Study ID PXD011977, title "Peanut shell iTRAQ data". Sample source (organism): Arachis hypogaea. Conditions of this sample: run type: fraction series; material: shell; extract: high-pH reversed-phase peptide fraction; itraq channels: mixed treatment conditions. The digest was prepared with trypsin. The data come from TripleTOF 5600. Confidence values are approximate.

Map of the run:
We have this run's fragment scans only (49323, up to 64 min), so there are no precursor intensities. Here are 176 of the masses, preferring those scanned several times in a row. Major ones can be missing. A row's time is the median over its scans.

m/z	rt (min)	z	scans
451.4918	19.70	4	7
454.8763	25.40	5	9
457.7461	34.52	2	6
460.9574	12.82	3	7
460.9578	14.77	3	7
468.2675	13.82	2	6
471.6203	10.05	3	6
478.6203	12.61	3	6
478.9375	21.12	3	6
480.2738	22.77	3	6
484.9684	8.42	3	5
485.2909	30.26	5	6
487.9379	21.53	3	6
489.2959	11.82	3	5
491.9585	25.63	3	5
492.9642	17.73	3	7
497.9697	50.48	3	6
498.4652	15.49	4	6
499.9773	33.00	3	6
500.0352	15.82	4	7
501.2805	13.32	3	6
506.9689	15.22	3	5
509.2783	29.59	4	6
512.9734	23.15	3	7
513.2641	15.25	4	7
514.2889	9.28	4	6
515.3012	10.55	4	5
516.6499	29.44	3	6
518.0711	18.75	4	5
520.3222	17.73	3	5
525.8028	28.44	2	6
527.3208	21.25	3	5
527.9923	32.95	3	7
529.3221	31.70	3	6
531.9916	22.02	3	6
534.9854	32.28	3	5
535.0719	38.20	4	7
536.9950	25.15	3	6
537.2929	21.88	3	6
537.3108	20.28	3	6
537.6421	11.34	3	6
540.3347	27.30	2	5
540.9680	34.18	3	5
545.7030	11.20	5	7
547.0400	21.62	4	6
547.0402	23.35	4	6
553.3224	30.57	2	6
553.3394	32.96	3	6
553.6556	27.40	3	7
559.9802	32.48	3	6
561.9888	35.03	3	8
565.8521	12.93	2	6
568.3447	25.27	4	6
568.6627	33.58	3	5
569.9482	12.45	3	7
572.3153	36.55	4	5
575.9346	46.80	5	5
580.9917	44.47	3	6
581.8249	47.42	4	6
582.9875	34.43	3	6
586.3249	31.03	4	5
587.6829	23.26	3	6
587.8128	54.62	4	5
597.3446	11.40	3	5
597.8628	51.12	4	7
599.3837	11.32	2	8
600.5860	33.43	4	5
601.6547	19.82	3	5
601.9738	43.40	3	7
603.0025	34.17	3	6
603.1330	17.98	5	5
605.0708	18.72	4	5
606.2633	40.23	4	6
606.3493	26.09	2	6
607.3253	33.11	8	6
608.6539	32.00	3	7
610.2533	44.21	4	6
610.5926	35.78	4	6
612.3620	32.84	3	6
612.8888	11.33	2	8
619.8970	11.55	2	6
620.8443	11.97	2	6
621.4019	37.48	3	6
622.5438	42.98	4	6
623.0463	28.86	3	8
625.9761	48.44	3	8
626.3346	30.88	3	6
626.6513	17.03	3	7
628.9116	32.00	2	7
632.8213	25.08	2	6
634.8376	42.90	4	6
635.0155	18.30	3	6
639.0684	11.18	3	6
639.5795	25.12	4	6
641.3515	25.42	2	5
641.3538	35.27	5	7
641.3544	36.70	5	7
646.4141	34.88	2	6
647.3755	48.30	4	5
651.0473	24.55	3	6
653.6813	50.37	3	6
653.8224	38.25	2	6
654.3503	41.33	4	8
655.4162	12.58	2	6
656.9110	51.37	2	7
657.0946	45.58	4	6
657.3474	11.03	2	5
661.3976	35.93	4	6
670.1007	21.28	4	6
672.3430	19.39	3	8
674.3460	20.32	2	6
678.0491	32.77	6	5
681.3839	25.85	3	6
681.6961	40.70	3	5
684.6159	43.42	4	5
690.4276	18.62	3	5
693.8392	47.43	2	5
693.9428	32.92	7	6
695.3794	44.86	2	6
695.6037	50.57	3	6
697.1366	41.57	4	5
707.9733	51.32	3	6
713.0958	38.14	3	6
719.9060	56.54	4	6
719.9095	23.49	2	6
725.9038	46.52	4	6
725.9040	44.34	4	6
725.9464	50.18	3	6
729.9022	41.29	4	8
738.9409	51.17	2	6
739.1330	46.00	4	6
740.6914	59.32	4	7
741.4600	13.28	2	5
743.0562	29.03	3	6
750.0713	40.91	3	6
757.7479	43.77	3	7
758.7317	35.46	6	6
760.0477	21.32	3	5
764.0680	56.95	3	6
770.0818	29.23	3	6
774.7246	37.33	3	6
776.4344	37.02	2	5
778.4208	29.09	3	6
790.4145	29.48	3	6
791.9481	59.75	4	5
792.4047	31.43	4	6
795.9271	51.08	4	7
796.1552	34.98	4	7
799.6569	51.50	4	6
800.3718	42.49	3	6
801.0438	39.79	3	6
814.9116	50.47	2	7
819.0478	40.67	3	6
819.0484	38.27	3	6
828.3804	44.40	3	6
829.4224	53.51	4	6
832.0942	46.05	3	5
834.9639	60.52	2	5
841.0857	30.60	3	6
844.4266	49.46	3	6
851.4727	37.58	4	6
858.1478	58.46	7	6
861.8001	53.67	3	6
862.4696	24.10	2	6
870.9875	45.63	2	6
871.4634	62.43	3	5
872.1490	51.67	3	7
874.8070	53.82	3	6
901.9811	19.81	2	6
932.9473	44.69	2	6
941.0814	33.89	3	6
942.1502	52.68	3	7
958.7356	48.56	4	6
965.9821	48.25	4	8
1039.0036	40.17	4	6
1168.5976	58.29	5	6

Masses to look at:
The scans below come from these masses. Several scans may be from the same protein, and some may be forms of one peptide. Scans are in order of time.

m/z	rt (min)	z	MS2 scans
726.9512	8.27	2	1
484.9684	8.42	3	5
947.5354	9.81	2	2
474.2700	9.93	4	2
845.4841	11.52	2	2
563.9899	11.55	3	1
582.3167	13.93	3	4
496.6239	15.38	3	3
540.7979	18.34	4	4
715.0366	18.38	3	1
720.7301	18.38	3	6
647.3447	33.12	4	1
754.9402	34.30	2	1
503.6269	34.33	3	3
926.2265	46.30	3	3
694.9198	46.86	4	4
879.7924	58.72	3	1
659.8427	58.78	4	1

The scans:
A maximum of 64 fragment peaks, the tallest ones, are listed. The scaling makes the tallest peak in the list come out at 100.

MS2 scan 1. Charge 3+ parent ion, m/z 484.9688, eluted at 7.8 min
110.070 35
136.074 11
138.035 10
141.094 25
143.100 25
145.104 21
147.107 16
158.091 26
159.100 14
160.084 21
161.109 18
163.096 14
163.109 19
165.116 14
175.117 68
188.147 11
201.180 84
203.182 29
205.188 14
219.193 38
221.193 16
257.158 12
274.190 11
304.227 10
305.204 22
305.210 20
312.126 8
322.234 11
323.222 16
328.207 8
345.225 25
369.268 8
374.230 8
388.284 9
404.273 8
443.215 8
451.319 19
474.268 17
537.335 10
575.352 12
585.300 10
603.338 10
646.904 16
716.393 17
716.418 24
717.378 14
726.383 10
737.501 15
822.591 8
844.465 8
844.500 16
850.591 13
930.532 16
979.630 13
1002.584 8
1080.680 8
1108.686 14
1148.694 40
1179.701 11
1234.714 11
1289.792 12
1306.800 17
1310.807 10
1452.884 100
Sequence: (+304.21)-K(+304.21)LEEAVR
Match confidence: 0.99
Alternative assignments: none in contention
Marked peaks:
| m/z | ion |
|---|---|
| 175.117 | y1 |
| 274.190 | y2 |
| 345.225 | y3 |
| 474.268 | y4 |
| 716.393 | y6 |
| 737.501 | b1 |
| 850.591 | b2 |
| 979.630 | b3 |
| 1108.686 | b4 |
| 1179.701 | b5 |
| 158.091 | y1-NH3 |
| 257.158 | y2-NH3 |
| 585.300 | y5-H2O |
| 822.591 | a2 |
| 1080.680 | a4 |
| 443.215 | LEEA internal |
| 305.210 | whole tag |

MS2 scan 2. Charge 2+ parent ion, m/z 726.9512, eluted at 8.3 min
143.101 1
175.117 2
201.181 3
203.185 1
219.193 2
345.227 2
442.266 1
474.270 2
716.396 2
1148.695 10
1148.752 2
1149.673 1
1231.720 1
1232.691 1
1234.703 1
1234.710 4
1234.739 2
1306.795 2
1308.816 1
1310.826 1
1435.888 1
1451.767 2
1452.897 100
The same neutral mass as scan 1, in a different charge state and at about the same time. Shared peaks include that scan's y1, y3, y4 and y6.
Sequence: (+304.21)-K(+304.21)LEEAVR
Match confidence: 0.90
Alternative assignments: none in contention
Marked peaks:
| m/z | ion |
|---|---|
| 175.117 | y1 |
| 345.227 | y3 |
| 474.270 | y4 |
| 716.396 | y6 |
| 1452.897 | precursor |

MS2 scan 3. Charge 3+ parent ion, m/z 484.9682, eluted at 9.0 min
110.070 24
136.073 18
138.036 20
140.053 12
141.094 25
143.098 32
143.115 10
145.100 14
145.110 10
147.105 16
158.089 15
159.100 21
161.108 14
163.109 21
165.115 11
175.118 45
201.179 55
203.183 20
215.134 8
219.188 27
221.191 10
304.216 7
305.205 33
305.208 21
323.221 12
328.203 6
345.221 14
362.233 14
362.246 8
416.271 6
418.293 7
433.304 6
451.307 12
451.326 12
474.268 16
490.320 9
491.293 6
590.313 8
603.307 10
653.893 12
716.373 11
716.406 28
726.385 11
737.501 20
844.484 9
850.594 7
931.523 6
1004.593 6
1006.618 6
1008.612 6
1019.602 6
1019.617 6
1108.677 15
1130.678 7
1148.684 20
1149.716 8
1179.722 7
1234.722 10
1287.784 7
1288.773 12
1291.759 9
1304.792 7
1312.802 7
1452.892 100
The same precursor as scan 1. The peaks in common include that scan's b1, b2, b4, b5, y1, y3, y4 and y6.
Sequence: (+304.21)-K(+304.21)LEEAVR
Match confidence: 0.95
Alternative assignments: none in contention
Marked peaks:
| m/z | ion |
|---|---|
| 175.118 | y1 |
| 345.221 | y3 |
| 474.268 | y4 |
| 603.307 | y5 |
| 716.406 | y6 |
| 737.501 | b1 |
| 850.594 | b2 |
| 490.320 | b3(2+) |
| 1108.677 | b4 |
| 1179.722 | b5 |
| 328.203 | y3-NH3 |
| 1452.892 | precursor |

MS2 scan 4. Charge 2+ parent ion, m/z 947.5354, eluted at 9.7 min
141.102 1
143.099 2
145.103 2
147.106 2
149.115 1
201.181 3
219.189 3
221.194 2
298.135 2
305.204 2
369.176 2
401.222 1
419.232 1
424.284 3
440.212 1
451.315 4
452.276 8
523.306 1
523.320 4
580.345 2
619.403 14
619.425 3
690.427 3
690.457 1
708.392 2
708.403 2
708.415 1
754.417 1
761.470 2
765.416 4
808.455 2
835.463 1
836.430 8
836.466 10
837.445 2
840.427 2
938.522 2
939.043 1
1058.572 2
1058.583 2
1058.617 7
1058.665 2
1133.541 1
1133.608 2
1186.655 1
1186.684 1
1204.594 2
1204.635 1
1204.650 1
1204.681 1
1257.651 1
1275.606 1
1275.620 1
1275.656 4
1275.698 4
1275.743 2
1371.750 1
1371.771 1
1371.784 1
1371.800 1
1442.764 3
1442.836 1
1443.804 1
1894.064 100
Sequence: (+304.21)-FAGQGAPAEAAPAK(+304.21)
Match confidence: 0.99
Alternative assignments: none in contention
Marked peaks:
| m/z | ion |
|---|---|
| 451.315 | y1 |
| 619.403 | y3 |
| 690.457 | y4 |
| 761.470 | y5 |
| 1058.617 | y8 |
| 1186.684 | y10 |
| 1371.750 | y12 |
| 1442.764 | y13 |
| 452.276 | b1 |
| 523.320 | b2 |
| 580.345 | b3 |
| 708.403 | b4 |
| 765.416 | b5 |
| 836.466 | b6 |
| 1133.608 | b9 |
| 1204.635 | b10 |
| 1275.656 | b11 |
| 1257.651 | b11-H2O |
| 424.284 | a1 |
| 938.522 | precursor-H2O(2+) |
| 1894.064 | precursor |
| 369.176 | APAE internal |
| 440.212 | PAEAA internal |

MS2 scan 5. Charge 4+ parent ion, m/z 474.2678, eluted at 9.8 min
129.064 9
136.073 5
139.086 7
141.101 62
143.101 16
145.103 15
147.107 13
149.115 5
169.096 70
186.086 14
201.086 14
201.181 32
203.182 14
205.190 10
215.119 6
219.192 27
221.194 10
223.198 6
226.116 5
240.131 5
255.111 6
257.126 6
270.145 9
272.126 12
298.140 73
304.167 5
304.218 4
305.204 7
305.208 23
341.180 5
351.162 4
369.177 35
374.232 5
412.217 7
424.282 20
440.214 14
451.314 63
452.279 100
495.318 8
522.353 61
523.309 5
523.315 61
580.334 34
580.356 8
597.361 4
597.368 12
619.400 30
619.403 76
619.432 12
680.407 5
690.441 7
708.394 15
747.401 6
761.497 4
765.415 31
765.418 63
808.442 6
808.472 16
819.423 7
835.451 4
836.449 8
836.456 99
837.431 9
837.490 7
Same neutral mass as scan 4, at another charge and at about the same time. The peaks in common include that scan's b2, b3, b4, b5, b6, y1, y3 and y4.
Sequence: (+304.21)-FAGQGAPAEAAPAK(+304.21)
Match confidence: 0.99
Alternative assignments: none in contention
Marked peaks:
| m/z | ion |
|---|---|
| 451.314 | y1 |
| 522.353 | y2 |
| 619.403 | y3 |
| 690.441 | y4 |
| 452.279 | b1 |
| 523.315 | b2 |
| 580.334 | b3 |
| 708.394 | b4 |
| 765.418 | b5 |
| 836.456 | b6 |
| 747.401 | b5-H2O |
| 819.423 | b6-NH3 |
| 424.282 | a1 |
| 495.318 | a2 |
| 129.064 | AG internal |
| 141.101 | AP-CO internal |
| 169.096 | AP internal |
| 186.086 | GQ internal |
| 201.086 | AE internal |
| 226.116 | GAP internal |
| 240.131 | APA internal |
| 298.140 | PAE internal |
| 369.177 | APAE internal |
| 440.214 | PAEAA internal |
| 305.208 | whole tag |

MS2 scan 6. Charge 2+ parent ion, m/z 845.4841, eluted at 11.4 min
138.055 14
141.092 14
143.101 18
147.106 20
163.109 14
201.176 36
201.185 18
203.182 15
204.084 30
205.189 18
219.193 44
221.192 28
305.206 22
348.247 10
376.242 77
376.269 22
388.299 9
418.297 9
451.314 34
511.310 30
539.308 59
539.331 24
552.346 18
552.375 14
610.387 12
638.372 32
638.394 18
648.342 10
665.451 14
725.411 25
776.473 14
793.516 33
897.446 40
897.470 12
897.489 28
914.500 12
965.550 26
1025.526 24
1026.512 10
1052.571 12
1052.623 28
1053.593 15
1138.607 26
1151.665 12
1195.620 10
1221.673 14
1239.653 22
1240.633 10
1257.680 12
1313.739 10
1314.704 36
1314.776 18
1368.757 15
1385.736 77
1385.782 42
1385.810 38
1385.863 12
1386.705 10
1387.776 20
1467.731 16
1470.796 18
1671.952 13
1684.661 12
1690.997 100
Sequence: (+304.21)-AYVSGDQLTK(+304.21)
Match confidence: 0.99
Alternative assignments: none in contention
Marked peaks:
| m/z | ion |
|---|---|
| 451.314 | y1 |
| 552.375 | y2 |
| 665.451 | y3 |
| 793.516 | y4 |
| 965.550 | y6 |
| 1052.571 | y7 |
| 1151.665 | y8 |
| 1314.704 | y9 |
| 376.242 | b1 |
| 539.308 | b2 |
| 638.372 | b3 |
| 725.411 | b4 |
| 897.470 | b6 |
| 1025.526 | b7 |
| 1138.607 | b8 |
| 1239.653 | b9 |
| 776.473 | y4-NH3 |
| 511.310 | a2 |
| 610.387 | a3 |

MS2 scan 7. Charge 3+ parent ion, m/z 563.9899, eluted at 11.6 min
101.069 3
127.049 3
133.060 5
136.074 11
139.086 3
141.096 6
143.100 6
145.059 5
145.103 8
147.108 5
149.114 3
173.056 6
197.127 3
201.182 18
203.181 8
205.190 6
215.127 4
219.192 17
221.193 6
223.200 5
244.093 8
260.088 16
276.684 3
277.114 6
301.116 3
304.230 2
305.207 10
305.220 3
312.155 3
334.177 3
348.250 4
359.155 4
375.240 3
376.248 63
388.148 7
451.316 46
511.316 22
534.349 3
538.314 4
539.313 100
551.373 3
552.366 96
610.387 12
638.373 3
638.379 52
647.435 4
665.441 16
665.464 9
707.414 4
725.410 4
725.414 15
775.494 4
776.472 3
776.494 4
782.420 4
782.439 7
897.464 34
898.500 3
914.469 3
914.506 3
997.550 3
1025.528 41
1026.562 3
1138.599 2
The same neutral mass as scan 6, at another charge and at about the same time. Shared peaks include scan 6's b3, b4, b6, b7, b8, y1, y2 and y3.
Sequence: (+304.21)-AYVSGDQLTK(+304.21)
Match confidence: 0.99
Alternative assignments: none in contention
Marked peaks:
| m/z | ion |
|---|---|
| 451.316 | y1 |
| 552.366 | y2 |
| 276.684 | y2(2+) |
| 665.441 | y3 |
| 376.248 | b1 |
| 539.313 | b2 |
| 638.379 | b3 |
| 725.414 | b4 |
| 782.439 | b5 |
| 897.464 | b6 |
| 1025.528 | b7 |
| 1138.599 | b8 |
| 534.349 | y2-H2O |
| 647.435 | y3-H2O |
| 775.494 | y4-H2O |
| 776.472 | y4-NH3 |
| 707.414 | b4-H2O |
| 348.250 | a1 |
| 511.316 | a2 |
| 610.387 | a3 |
| 127.049 | SG-H2O internal |
| 145.059 | SG internal |
| 173.056 | GD internal |
| 244.093 | DQ internal |
| 260.088 | SGD internal |
| 301.116 | GDQ internal |
| 359.155 | VSGD internal |
| 388.148 | SGDQ internal |
| 101.069 | imm(Q) |
| 136.074 | imm(Y) |

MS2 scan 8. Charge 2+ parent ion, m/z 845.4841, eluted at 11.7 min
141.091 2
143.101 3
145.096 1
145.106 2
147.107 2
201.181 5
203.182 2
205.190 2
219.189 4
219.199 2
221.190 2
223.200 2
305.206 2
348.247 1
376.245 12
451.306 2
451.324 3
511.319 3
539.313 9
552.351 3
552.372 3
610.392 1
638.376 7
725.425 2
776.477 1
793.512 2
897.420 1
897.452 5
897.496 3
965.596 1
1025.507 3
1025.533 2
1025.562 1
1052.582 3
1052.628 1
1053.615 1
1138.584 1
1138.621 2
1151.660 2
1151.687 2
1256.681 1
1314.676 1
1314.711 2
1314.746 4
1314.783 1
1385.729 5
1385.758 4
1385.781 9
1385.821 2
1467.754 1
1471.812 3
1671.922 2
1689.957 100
Same precursor as scan 6 and at about the same time. Recurring here: scan 6's b7, b8, y1, y2, y4, y7, y8 and y9.
Sequence: (+304.21)-AYVSGDQLTK(+304.21)
Match confidence: 0.99
Alternative assignments: none in contention
Marked peaks:
| m/z | ion |
|---|---|
| 451.324 | y1 |
| 552.372 | y2 |
| 793.512 | y4 |
| 1052.582 | y7 |
| 1151.660 | y8 |
| 1314.711 | y9 |
| 376.245 | b1 |
| 539.313 | b2 |
| 638.376 | b3 |
| 725.425 | b4 |
| 897.452 | b6 |
| 1025.533 | b7 |
| 1138.621 | b8 |
| 776.477 | y4-NH3 |
| 511.319 | a2 |
| 610.392 | a3 |
| 1689.957 | precursor |

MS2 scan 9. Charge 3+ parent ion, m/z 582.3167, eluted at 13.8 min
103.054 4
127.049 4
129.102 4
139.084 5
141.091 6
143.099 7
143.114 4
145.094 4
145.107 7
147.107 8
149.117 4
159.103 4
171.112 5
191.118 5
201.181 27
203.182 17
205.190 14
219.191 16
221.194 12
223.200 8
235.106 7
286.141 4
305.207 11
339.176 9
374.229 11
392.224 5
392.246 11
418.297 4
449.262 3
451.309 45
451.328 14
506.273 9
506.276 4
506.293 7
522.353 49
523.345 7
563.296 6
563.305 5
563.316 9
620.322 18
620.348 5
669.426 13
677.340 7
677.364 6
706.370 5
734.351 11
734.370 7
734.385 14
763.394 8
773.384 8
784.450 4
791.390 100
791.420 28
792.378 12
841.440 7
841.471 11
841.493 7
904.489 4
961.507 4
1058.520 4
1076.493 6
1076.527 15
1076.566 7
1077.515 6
Sequence: (+304.21)-SGGGGGGGLGDFAK(+304.21)
Match confidence: 0.99
Alternative assignments: none in contention
Marked peaks:
| m/z | ion |
|---|---|
| 451.309 | y1 |
| 522.353 | y2 |
| 669.426 | y3 |
| 784.450 | y4 |
| 841.471 | y5 |
| 563.316 | y9(2+) |
| 392.246 | b1 |
| 449.262 | b2 |
| 506.293 | b3 |
| 563.305 | b4 |
| 620.322 | b5 |
| 677.364 | b6 |
| 734.370 | b7 |
| 791.390 | b8 |
| 904.489 | b9 |
| 961.507 | b10 |
| 1076.527 | b11 |
| 773.384 | b8-H2O |
| 1058.520 | b11-H2O |
| 763.394 | a8 |
| 171.112 | GL internal |
| 286.141 | LGD internal |

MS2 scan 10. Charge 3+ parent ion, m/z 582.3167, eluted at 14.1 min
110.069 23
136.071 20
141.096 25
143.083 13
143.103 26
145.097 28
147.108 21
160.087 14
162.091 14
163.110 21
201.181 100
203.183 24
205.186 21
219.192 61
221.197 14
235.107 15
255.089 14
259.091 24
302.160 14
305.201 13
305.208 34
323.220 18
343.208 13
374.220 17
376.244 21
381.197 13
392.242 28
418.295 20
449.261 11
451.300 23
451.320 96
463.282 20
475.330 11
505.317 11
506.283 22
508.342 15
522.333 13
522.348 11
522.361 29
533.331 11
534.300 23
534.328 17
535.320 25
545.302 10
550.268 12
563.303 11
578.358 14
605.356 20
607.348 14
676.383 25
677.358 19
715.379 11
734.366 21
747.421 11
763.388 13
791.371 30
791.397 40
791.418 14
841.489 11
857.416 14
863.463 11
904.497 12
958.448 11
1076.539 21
Same precursor as scan 9 and at about the same time. Shared peaks include that scan's b4, b6, b7, b8, b9, b11, y1 and y2.
Sequence: (+304.21)-SGGGGGGGLGDFAK(+304.21)
Match confidence: 0.99
Alternative assignments: none in contention
Marked peaks:
| m/z | ion |
|---|---|
| 451.320 | y1 |
| 522.361 | y2 |
| 392.242 | b1 |
| 449.261 | b2 |
| 506.283 | b3 |
| 563.303 | b4 |
| 677.358 | b6 |
| 734.366 | b7 |
| 791.397 | b8 |
| 904.497 | b9 |
| 1076.539 | b11 |
| 545.302 | b4-H2O |

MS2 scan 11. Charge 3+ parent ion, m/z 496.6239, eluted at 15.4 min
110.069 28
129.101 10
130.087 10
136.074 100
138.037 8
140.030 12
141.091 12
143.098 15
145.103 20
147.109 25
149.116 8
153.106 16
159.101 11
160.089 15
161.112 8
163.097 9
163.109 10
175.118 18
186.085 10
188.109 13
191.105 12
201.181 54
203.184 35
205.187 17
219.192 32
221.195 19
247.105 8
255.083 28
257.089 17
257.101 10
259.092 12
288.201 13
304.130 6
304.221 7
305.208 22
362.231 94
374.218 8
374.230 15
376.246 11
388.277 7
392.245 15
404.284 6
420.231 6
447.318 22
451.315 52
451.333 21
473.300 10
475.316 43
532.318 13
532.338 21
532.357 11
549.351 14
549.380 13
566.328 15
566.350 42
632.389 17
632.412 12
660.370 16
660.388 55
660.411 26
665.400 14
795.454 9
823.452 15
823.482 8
Sequence: (+304.21)-GIGQYVDK(+304.21)
Match confidence: 0.99
Alternative assignments: none in contention
Marked peaks:
| m/z | ion |
|---|---|
| 451.315 | y1 |
| 566.350 | y2 |
| 665.400 | y3 |
| 362.231 | b1 |
| 475.316 | b2 |
| 532.338 | b3 |
| 660.388 | b4 |
| 823.452 | b5 |
| 447.318 | a2 |
| 136.074 | imm(Y) |
| 305.208 | whole tag |

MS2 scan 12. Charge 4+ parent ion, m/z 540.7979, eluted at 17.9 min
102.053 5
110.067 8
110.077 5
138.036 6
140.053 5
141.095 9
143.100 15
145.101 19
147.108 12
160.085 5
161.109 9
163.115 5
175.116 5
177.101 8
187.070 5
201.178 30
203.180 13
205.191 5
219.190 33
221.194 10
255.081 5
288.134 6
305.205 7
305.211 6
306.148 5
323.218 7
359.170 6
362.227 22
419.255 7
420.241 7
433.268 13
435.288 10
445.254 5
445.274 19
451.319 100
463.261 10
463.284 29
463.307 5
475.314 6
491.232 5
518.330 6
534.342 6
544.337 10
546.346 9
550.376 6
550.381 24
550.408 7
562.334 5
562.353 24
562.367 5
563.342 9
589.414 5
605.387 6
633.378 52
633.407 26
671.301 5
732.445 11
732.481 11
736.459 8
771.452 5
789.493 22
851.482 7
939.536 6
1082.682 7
Sequence: (+304.21)-GTVAVGFTANSDGEVK(+304.21)
Match confidence: 0.99
Alternative assignments: none in contention
Marked peaks:
| m/z | ion |
|---|---|
| 451.319 | y1 |
| 550.381 | y2 |
| 736.459 | y4 |
| 851.482 | y5 |
| 362.227 | b1 |
| 463.284 | b2 |
| 562.353 | b3 |
| 633.378 | b4 |
| 732.445 | b5 |
| 445.274 | b2-H2O |
| 544.337 | b3-H2O |
| 771.452 | b6-H2O |
| 435.288 | a2 |
| 187.070 | GE internal |
| 305.211 | whole tag |

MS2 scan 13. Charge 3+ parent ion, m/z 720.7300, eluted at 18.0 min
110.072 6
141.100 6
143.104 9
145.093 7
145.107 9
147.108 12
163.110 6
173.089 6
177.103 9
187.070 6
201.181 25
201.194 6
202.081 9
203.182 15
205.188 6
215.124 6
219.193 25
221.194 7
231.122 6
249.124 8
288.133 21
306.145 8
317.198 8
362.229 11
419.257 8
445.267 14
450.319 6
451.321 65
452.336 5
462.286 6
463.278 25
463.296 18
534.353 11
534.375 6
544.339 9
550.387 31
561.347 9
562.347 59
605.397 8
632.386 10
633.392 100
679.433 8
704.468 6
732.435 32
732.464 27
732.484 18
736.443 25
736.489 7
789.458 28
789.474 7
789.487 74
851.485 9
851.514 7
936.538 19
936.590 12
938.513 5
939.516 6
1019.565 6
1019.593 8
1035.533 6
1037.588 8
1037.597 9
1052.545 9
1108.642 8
The same neutral mass as scan 12, in a different charge state and at about the same time. Shared peaks include that scan's b1, b2, b3, b4, y1, y2, y4 and y5.
Sequence: (+304.21)-GTVAVGFTANSDGEVK(+304.21)
Match confidence: 0.99
Alternative assignments: none in contention
Marked peaks:
| m/z | ion |
|---|---|
| 451.321 | y1 |
| 550.387 | y2 |
| 679.433 | y3 |
| 736.443 | y4 |
| 851.485 | y5 |
| 938.513 | y6 |
| 1052.545 | y7 |
| 362.229 | b1 |
| 463.278 | b2 |
| 562.347 | b3 |
| 633.392 | b4 |
| 732.464 | b5 |
| 789.474 | b6 |
| 936.538 | b7 |
| 1037.597 | b8 |
| 1108.642 | b9 |
| 1035.533 | y7-NH3 |
| 445.267 | b2-H2O |
| 544.339 | b3-H2O |
| 1019.593 | b8-H2O |
| 534.353 | a3 |
| 605.397 | a4 |
| 704.468 | a5 |
| 187.070 | GE internal |
| 202.081 | NS internal |
| 249.124 | FT internal |
| 288.133 | GFT-H2O internal |
| 306.145 | GFT internal |

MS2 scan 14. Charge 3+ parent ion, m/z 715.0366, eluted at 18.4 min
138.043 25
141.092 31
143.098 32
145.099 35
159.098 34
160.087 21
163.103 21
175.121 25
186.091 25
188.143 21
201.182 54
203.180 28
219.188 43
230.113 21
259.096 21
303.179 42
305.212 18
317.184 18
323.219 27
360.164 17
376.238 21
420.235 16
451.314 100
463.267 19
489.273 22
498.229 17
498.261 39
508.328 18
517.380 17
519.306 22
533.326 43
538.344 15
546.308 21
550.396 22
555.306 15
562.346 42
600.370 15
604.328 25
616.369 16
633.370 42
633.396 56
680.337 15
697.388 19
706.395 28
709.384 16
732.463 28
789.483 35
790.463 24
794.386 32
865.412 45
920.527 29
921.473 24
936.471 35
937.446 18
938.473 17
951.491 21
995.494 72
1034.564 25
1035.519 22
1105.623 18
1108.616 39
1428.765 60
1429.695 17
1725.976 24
Sequence: (+304.21)-STESTQGLVAANYVDQR
Match confidence: 0.99
Alternative assignments: none in contention
Marked peaks:
| m/z | ion |
|---|---|
| 175.121 | y1 |
| 303.179 | y2 |
| 680.337 | y5 |
| 794.386 | y6 |
| 865.412 | y7 |
| 936.471 | y8 |
| 1035.519 | y9 |
| 938.473 | b6 |
| 995.494 | b7 |
| 604.328 | b3-H2O |
| 305.212 | whole tag |

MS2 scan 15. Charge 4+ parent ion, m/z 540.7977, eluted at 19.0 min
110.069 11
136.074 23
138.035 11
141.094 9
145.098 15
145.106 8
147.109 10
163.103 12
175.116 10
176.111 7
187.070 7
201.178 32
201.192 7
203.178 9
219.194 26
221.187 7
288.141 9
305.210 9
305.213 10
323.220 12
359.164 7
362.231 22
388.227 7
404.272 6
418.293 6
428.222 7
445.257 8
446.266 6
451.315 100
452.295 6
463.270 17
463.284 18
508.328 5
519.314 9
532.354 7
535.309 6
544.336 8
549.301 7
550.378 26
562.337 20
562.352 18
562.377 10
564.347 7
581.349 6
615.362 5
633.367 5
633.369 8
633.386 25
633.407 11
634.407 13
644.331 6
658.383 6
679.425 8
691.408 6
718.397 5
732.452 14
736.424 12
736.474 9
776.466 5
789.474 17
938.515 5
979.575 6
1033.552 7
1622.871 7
The same precursor as scan 12. Shared peaks include scan 12's b1, b2, b3, b4, b5, y1 and y2.
Sequence: (+304.21)-GTVAVGFTANSDGEVK(+304.21)
Match confidence: 0.99
Alternative assignments: none in contention
Marked peaks:
| m/z | ion |
|---|---|
| 451.315 | y1 |
| 550.378 | y2 |
| 679.425 | y3 |
| 938.515 | y6 |
| 362.231 | b1 |
| 463.284 | b2 |
| 562.352 | b3 |
| 633.386 | b4 |
| 732.452 | b5 |
| 789.474 | b6 |
| 544.336 | b3-H2O |
| 305.210 | whole tag |

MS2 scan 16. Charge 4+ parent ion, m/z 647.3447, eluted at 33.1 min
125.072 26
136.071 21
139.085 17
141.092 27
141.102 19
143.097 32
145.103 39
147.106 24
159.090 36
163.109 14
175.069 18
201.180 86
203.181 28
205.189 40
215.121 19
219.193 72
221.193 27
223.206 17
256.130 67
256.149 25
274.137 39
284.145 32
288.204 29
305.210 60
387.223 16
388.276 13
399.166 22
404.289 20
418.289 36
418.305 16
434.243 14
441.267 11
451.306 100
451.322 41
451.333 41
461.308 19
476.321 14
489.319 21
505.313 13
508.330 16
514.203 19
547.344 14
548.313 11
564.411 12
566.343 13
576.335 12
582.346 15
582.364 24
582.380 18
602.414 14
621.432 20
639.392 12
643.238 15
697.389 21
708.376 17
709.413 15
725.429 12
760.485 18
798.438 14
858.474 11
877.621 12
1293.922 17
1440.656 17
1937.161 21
Sequence: SSVLLDVK(+304.21)PWDDETDMK(+304.21)
Match confidence: 0.99
Alternative assignments: none in contention
Marked peaks:
| m/z | ion |
|---|---|
| 451.322 | y1 |
| 582.364 | y2 |
| 697.389 | y3 |
| 798.438 | y4 |
| 1440.656 | y9 |
| 175.069 | b2 |
| 274.137 | b3 |
| 387.223 | b4 |
| 256.130 | b3-H2O |
| 159.090 | imm(W) |

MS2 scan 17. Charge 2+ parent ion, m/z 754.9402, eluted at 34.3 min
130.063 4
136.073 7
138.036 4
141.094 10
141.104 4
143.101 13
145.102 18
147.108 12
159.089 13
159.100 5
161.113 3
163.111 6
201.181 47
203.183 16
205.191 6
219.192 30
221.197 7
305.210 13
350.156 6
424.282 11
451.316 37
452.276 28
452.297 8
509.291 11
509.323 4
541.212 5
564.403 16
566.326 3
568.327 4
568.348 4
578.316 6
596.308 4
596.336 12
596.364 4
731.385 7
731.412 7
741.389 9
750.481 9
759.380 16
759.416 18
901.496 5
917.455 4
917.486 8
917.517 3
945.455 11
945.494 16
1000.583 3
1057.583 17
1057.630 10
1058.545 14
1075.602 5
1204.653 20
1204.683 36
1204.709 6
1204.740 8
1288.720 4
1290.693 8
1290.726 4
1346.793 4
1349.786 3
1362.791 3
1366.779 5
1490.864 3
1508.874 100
Sequence: (+304.21)-FGSYWIK(+304.21)
Match confidence: 0.99
Alternative assignments: none in contention
Marked peaks:
| m/z | ion |
|---|---|
| 451.316 | y1 |
| 564.403 | y2 |
| 750.481 | y3 |
| 1000.583 | y5 |
| 1057.583 | y6 |
| 452.276 | b1 |
| 596.336 | b3 |
| 945.494 | b5 |
| 1058.545 | b6 |
| 578.316 | b3-H2O |
| 741.389 | b4-H2O |
| 424.282 | a1 |
| 568.348 | a3 |
| 917.486 | a5 |
| 1508.874 | precursor |
| 136.073 | imm(Y) |
| 159.089 | imm(W) |
| 305.210 | whole tag |

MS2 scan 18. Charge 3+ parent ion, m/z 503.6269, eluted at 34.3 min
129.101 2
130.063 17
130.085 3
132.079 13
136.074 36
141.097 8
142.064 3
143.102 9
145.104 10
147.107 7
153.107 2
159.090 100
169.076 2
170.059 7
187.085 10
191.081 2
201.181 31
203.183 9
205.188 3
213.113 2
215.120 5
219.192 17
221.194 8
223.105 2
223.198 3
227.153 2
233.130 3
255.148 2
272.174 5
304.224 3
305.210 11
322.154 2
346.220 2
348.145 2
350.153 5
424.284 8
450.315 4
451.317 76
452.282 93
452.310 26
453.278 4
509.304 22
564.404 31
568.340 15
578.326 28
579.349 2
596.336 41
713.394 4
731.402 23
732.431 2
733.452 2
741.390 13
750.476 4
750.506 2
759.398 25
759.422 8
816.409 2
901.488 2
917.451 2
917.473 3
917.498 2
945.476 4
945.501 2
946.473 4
Same neutral mass as scan 17, at another charge and at about the same time. The peaks in common include scan 17's b1, b3, b5, y1, y2 and y3.
Sequence: (+304.21)-FGSYWIK(+304.21)
Match confidence: 0.99
Alternative assignments: none in contention
Marked peaks:
| m/z | ion |
|---|---|
| 451.317 | y1 |
| 564.404 | y2 |
| 750.476 | y3 |
| 452.282 | b1 |
| 509.304 | b2 |
| 596.336 | b3 |
| 759.398 | b4 |
| 945.476 | b5 |
| 733.452 | y3-NH3 |
| 578.326 | b3-H2O |
| 741.390 | b4-H2O |
| 424.284 | a1 |
| 568.340 | a3 |
| 731.402 | a4 |
| 322.154 | YW-CO internal |
| 350.153 | YW internal |
| 136.074 | imm(Y) |
| 159.090 | imm(W) |
| 305.210 | whole tag |
| 946.473 | b5+i |

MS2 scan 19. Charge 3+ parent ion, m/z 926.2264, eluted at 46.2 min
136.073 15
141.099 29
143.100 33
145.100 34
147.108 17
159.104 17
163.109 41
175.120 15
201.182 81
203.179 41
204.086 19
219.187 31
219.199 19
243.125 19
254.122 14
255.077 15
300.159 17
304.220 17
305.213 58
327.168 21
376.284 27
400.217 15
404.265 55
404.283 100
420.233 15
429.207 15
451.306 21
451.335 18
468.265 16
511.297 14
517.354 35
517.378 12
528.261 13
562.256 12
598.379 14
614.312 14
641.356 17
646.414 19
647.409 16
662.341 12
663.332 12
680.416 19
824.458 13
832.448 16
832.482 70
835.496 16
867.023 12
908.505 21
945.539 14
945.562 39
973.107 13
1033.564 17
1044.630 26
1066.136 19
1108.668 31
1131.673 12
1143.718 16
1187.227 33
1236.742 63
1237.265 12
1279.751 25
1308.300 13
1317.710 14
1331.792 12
Sequence: (+304.21)-VLEADIVVVGVGGRPQTALFK(+304.21)
Match confidence: 0.90
Alternative assignments: none in contention
Marked peaks:
| m/z | ion |
|---|---|
| 598.379 | y2 |
| 1108.668 | y7 |
| 867.023 | y14(2+) |
| 973.107 | y16(2+) |
| 1066.136 | y18(2+) |
| 404.283 | b1 |
| 517.378 | b2 |
| 646.414 | b3 |
| 832.482 | b5 |
| 945.562 | b6 |
| 1044.630 | b7 |
| 1143.718 | b8 |
| 376.284 | a1 |
| 300.159 | ADI internal |
| 327.168 | PQT internal |
| 305.213 | whole tag |

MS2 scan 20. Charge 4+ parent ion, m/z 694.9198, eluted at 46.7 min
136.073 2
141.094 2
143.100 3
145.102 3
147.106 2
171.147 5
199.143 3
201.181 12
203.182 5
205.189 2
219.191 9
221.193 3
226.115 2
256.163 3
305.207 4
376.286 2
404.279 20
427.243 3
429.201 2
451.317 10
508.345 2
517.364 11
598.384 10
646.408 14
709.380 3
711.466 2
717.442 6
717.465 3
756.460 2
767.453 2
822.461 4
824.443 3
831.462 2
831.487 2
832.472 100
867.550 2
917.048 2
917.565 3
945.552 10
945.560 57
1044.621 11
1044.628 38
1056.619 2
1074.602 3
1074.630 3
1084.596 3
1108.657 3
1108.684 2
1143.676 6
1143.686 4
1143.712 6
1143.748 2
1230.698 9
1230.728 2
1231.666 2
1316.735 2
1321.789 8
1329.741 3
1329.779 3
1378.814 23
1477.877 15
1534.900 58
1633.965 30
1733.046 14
The same neutral mass as scan 19, in a different charge state and at about the same time. The peaks in common include scan 19's b1, b3, b5, b6, b7, y2 and y7.
Sequence: (+304.21)-VLEADIVVVGVGGRPQTALFK(+304.21)
Match confidence: 0.99
Alternative assignments: none in contention
Marked peaks:
| m/z | ion |
|---|---|
| 451.317 | y1 |
| 598.384 | y2 |
| 711.466 | y3 |
| 1108.657 | y7 |
| 1321.789 | y9 |
| 1378.814 | y10 |
| 1477.877 | y11 |
| 1534.900 | y12 |
| 1633.965 | y13 |
| 1733.046 | y14 |
| 404.279 | b1 |
| 517.364 | b2 |
| 646.408 | b3 |
| 717.442 | b4 |
| 832.472 | b5 |
| 945.560 | b6 |
| 1044.621 | b7 |
| 1143.686 | b8 |
| 376.286 | a1 |
| 917.565 | a6 |
| 171.147 | VV-CO internal |
| 199.143 | VV internal |
| 256.163 | VVG internal |

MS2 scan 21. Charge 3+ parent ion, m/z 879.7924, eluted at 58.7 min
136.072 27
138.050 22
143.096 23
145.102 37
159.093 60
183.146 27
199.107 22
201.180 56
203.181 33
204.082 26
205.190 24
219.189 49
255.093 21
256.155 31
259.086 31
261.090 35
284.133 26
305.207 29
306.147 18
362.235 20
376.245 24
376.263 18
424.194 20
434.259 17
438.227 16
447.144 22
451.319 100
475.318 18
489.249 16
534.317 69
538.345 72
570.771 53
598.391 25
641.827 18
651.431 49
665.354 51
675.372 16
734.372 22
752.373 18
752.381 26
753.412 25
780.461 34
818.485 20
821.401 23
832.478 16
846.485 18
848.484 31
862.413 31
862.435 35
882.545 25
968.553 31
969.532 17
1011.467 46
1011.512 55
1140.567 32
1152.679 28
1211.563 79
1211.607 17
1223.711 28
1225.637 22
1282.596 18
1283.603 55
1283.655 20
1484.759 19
Sequence: (+304.21)-ASAMSQMEAAMAALSTELSK(+304.21) isolated at M+1
Match confidence: 0.99
Alternative assignments: none in contention
Marked peaks:
| m/z | ion |
|---|---|
| 451.319 | y1 |
| 538.345 | y2 |
| 651.431 | y3 |
| 780.461 | y4 |
| 968.553 | y6 |
| 1152.679 | y8 |
| 1223.711 | y9 |
| 376.245 | b1 |
| 534.317 | b3 |
| 665.354 | b4 |
| 752.381 | b5 |
| 1011.467 | b7 |
| 1211.563 | b9 |
| 1282.596 | b10 |
| 734.372 | b5-H2O |
| 862.435 | b6-H2O |
| 1283.603 | b10+i |

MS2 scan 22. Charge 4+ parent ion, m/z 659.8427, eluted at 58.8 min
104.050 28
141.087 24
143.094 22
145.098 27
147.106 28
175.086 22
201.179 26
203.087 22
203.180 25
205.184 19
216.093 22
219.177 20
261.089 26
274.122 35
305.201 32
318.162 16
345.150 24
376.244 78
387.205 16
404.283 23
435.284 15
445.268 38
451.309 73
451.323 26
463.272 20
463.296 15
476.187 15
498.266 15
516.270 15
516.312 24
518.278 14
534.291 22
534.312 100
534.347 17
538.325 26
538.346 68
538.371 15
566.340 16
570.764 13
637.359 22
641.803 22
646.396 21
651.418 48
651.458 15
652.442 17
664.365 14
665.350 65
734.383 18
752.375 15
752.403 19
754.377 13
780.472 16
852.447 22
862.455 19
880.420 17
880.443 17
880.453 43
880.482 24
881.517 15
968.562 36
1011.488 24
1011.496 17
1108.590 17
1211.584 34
Sequence: (+304.21)-ASAMSQMEAAMAALSTELSK(+304.21)
Match confidence: 0.99
Alternative assignments: none in contention
Marked peaks:
| m/z | ion |
|---|---|
| 451.323 | y1 |
| 538.346 | y2 |
| 780.472 | y4 |
| 881.517 | y5 |
| 968.562 | y6 |
| 376.244 | b1 |
| 534.312 | b3 |
| 665.350 | b4 |
| 752.403 | b5 |
| 880.453 | b6 |
| 1011.488 | b7 |
| 1211.584 | b9 |
| 445.268 | b2-H2O |
| 516.312 | b3-H2O |
| 734.383 | b5-H2O |
| 862.455 | b6-H2O |
| 435.284 | a2 |
| 637.359 | a4 |
| 852.447 | a6 |
| 274.122 | AAM internal |
| 387.205 | MAAL internal |
| 104.050 | imm(M) |

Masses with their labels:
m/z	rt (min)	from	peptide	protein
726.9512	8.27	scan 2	(+304.21)-K(+304.21)LEEAVR	Translation elongation factor EF1B beta/delta subunit guanine nucleotide exchange domain-containing protein (A0A445A9D0)
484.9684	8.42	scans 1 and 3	(+304.21)-K(+304.21)LEEAVR	Translation elongation factor EF1B beta/delta subunit guanine nucleotide exchange domain-containing protein (A0A445A9D0)
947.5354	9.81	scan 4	(+304.21)-FAGQGAPAEAAPAK(+304.21)	Translation elongation factor EF1B beta/delta subunit guanine nucleotide exchange domain-containing protein (A0A445A9D0)
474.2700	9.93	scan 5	(+304.21)-FAGQGAPAEAAPAK(+304.21)	Translation elongation factor EF1B beta/delta subunit guanine nucleotide exchange domain-containing protein (A0A445A9D0)
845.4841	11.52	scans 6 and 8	(+304.21)-AYVSGDQLTK(+304.21)	Translation elongation factor EF1B beta/delta subunit guanine nucleotide exchange domain-containing protein (A0A445A9D0)
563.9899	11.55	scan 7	(+304.21)-AYVSGDQLTK(+304.21)	Translation elongation factor EF1B beta/delta subunit guanine nucleotide exchange domain-containing protein (A0A445A9D0)
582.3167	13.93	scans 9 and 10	(+304.21)-SGGGGGGGLGDFAK(+304.21)	Nodulin-related protein 1 (A0A444ZUV7)
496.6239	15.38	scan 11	(+304.21)-GIGQYVDK(+304.21)	Nodulin-related protein 1 (A0A444ZUV7)
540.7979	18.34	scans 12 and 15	(+304.21)-GTVAVGFTANSDGEVK(+304.21)	monodehydroascorbate reductase (NADH) (A0A445E7N6)
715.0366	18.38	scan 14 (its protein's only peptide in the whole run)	(+304.21)-STESTQGLVAANYVDQR	GPI transamidase component PIG-T (A0A444XFQ6) (rests on one peptide)
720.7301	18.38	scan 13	(+304.21)-GTVAVGFTANSDGEVK(+304.21)	monodehydroascorbate reductase (NADH) (A0A445E7N6)
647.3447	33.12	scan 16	SSVLLDVK(+304.21)PWDDETDMK(+304.21)	Translation elongation factor EF1B beta/delta subunit guanine nucleotide exchange domain-containing protein (A0A445A9D0)
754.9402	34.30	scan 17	(+304.21)-FGSYWIK(+304.21)	monodehydroascorbate reductase (NADH) (A0A445E7N6)
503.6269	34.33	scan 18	(+304.21)-FGSYWIK(+304.21)	monodehydroascorbate reductase (NADH) (A0A445E7N6)
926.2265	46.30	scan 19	(+304.21)-VLEADIVVVGVGGRPQTALFK(+304.21)	monodehydroascorbate reductase (NADH) (A0A445E7N6)
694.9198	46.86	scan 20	(+304.21)-VLEADIVVVGVGGRPQTALFK(+304.21)	monodehydroascorbate reductase (NADH) (A0A445E7N6)
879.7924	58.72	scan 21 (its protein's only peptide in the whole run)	(+304.21)-ASAMSQMEAAMAALSTELSK(+304.21) isolated at M+1	Ribosome-recycling factor, chloroplastic (A0A445A5Z5) (rests on one peptide)
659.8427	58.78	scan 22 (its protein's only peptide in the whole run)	(+304.21)-ASAMSQMEAAMAALSTELSK(+304.21)	Ribosome-recycling factor, chloroplastic (A0A445A5Z5) (rests on one peptide)

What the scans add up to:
- Scans 1, 2, 3, 4, 5, 6, 7, 8 and 16: 4 peptides of Translation elongation factor EF1B beta/delta subunit guanine nucleotide exchange domain-containing protein (Ahy_B03g068326, A0A445A9D0). These scans cover residues 25-34, 78-91 and 134-157 of its 222 residues.
- Scans 9, 10 and 11: 2 peptides of Nodulin-related protein 1 (Ahy_B03g062506, A0A444ZUV7). These scans cover residues 67-74 and 105-118 of its 125 residues.
- Scans 12, 13, 15, 17, 18, 19 and 20: 3 peptides of monodehydroascorbate reductase (NADH) (Ahy_A02g005596, A0A445E7N6). These scans cover residues 224-239, 248-268 and 380-386 of its 433 residues.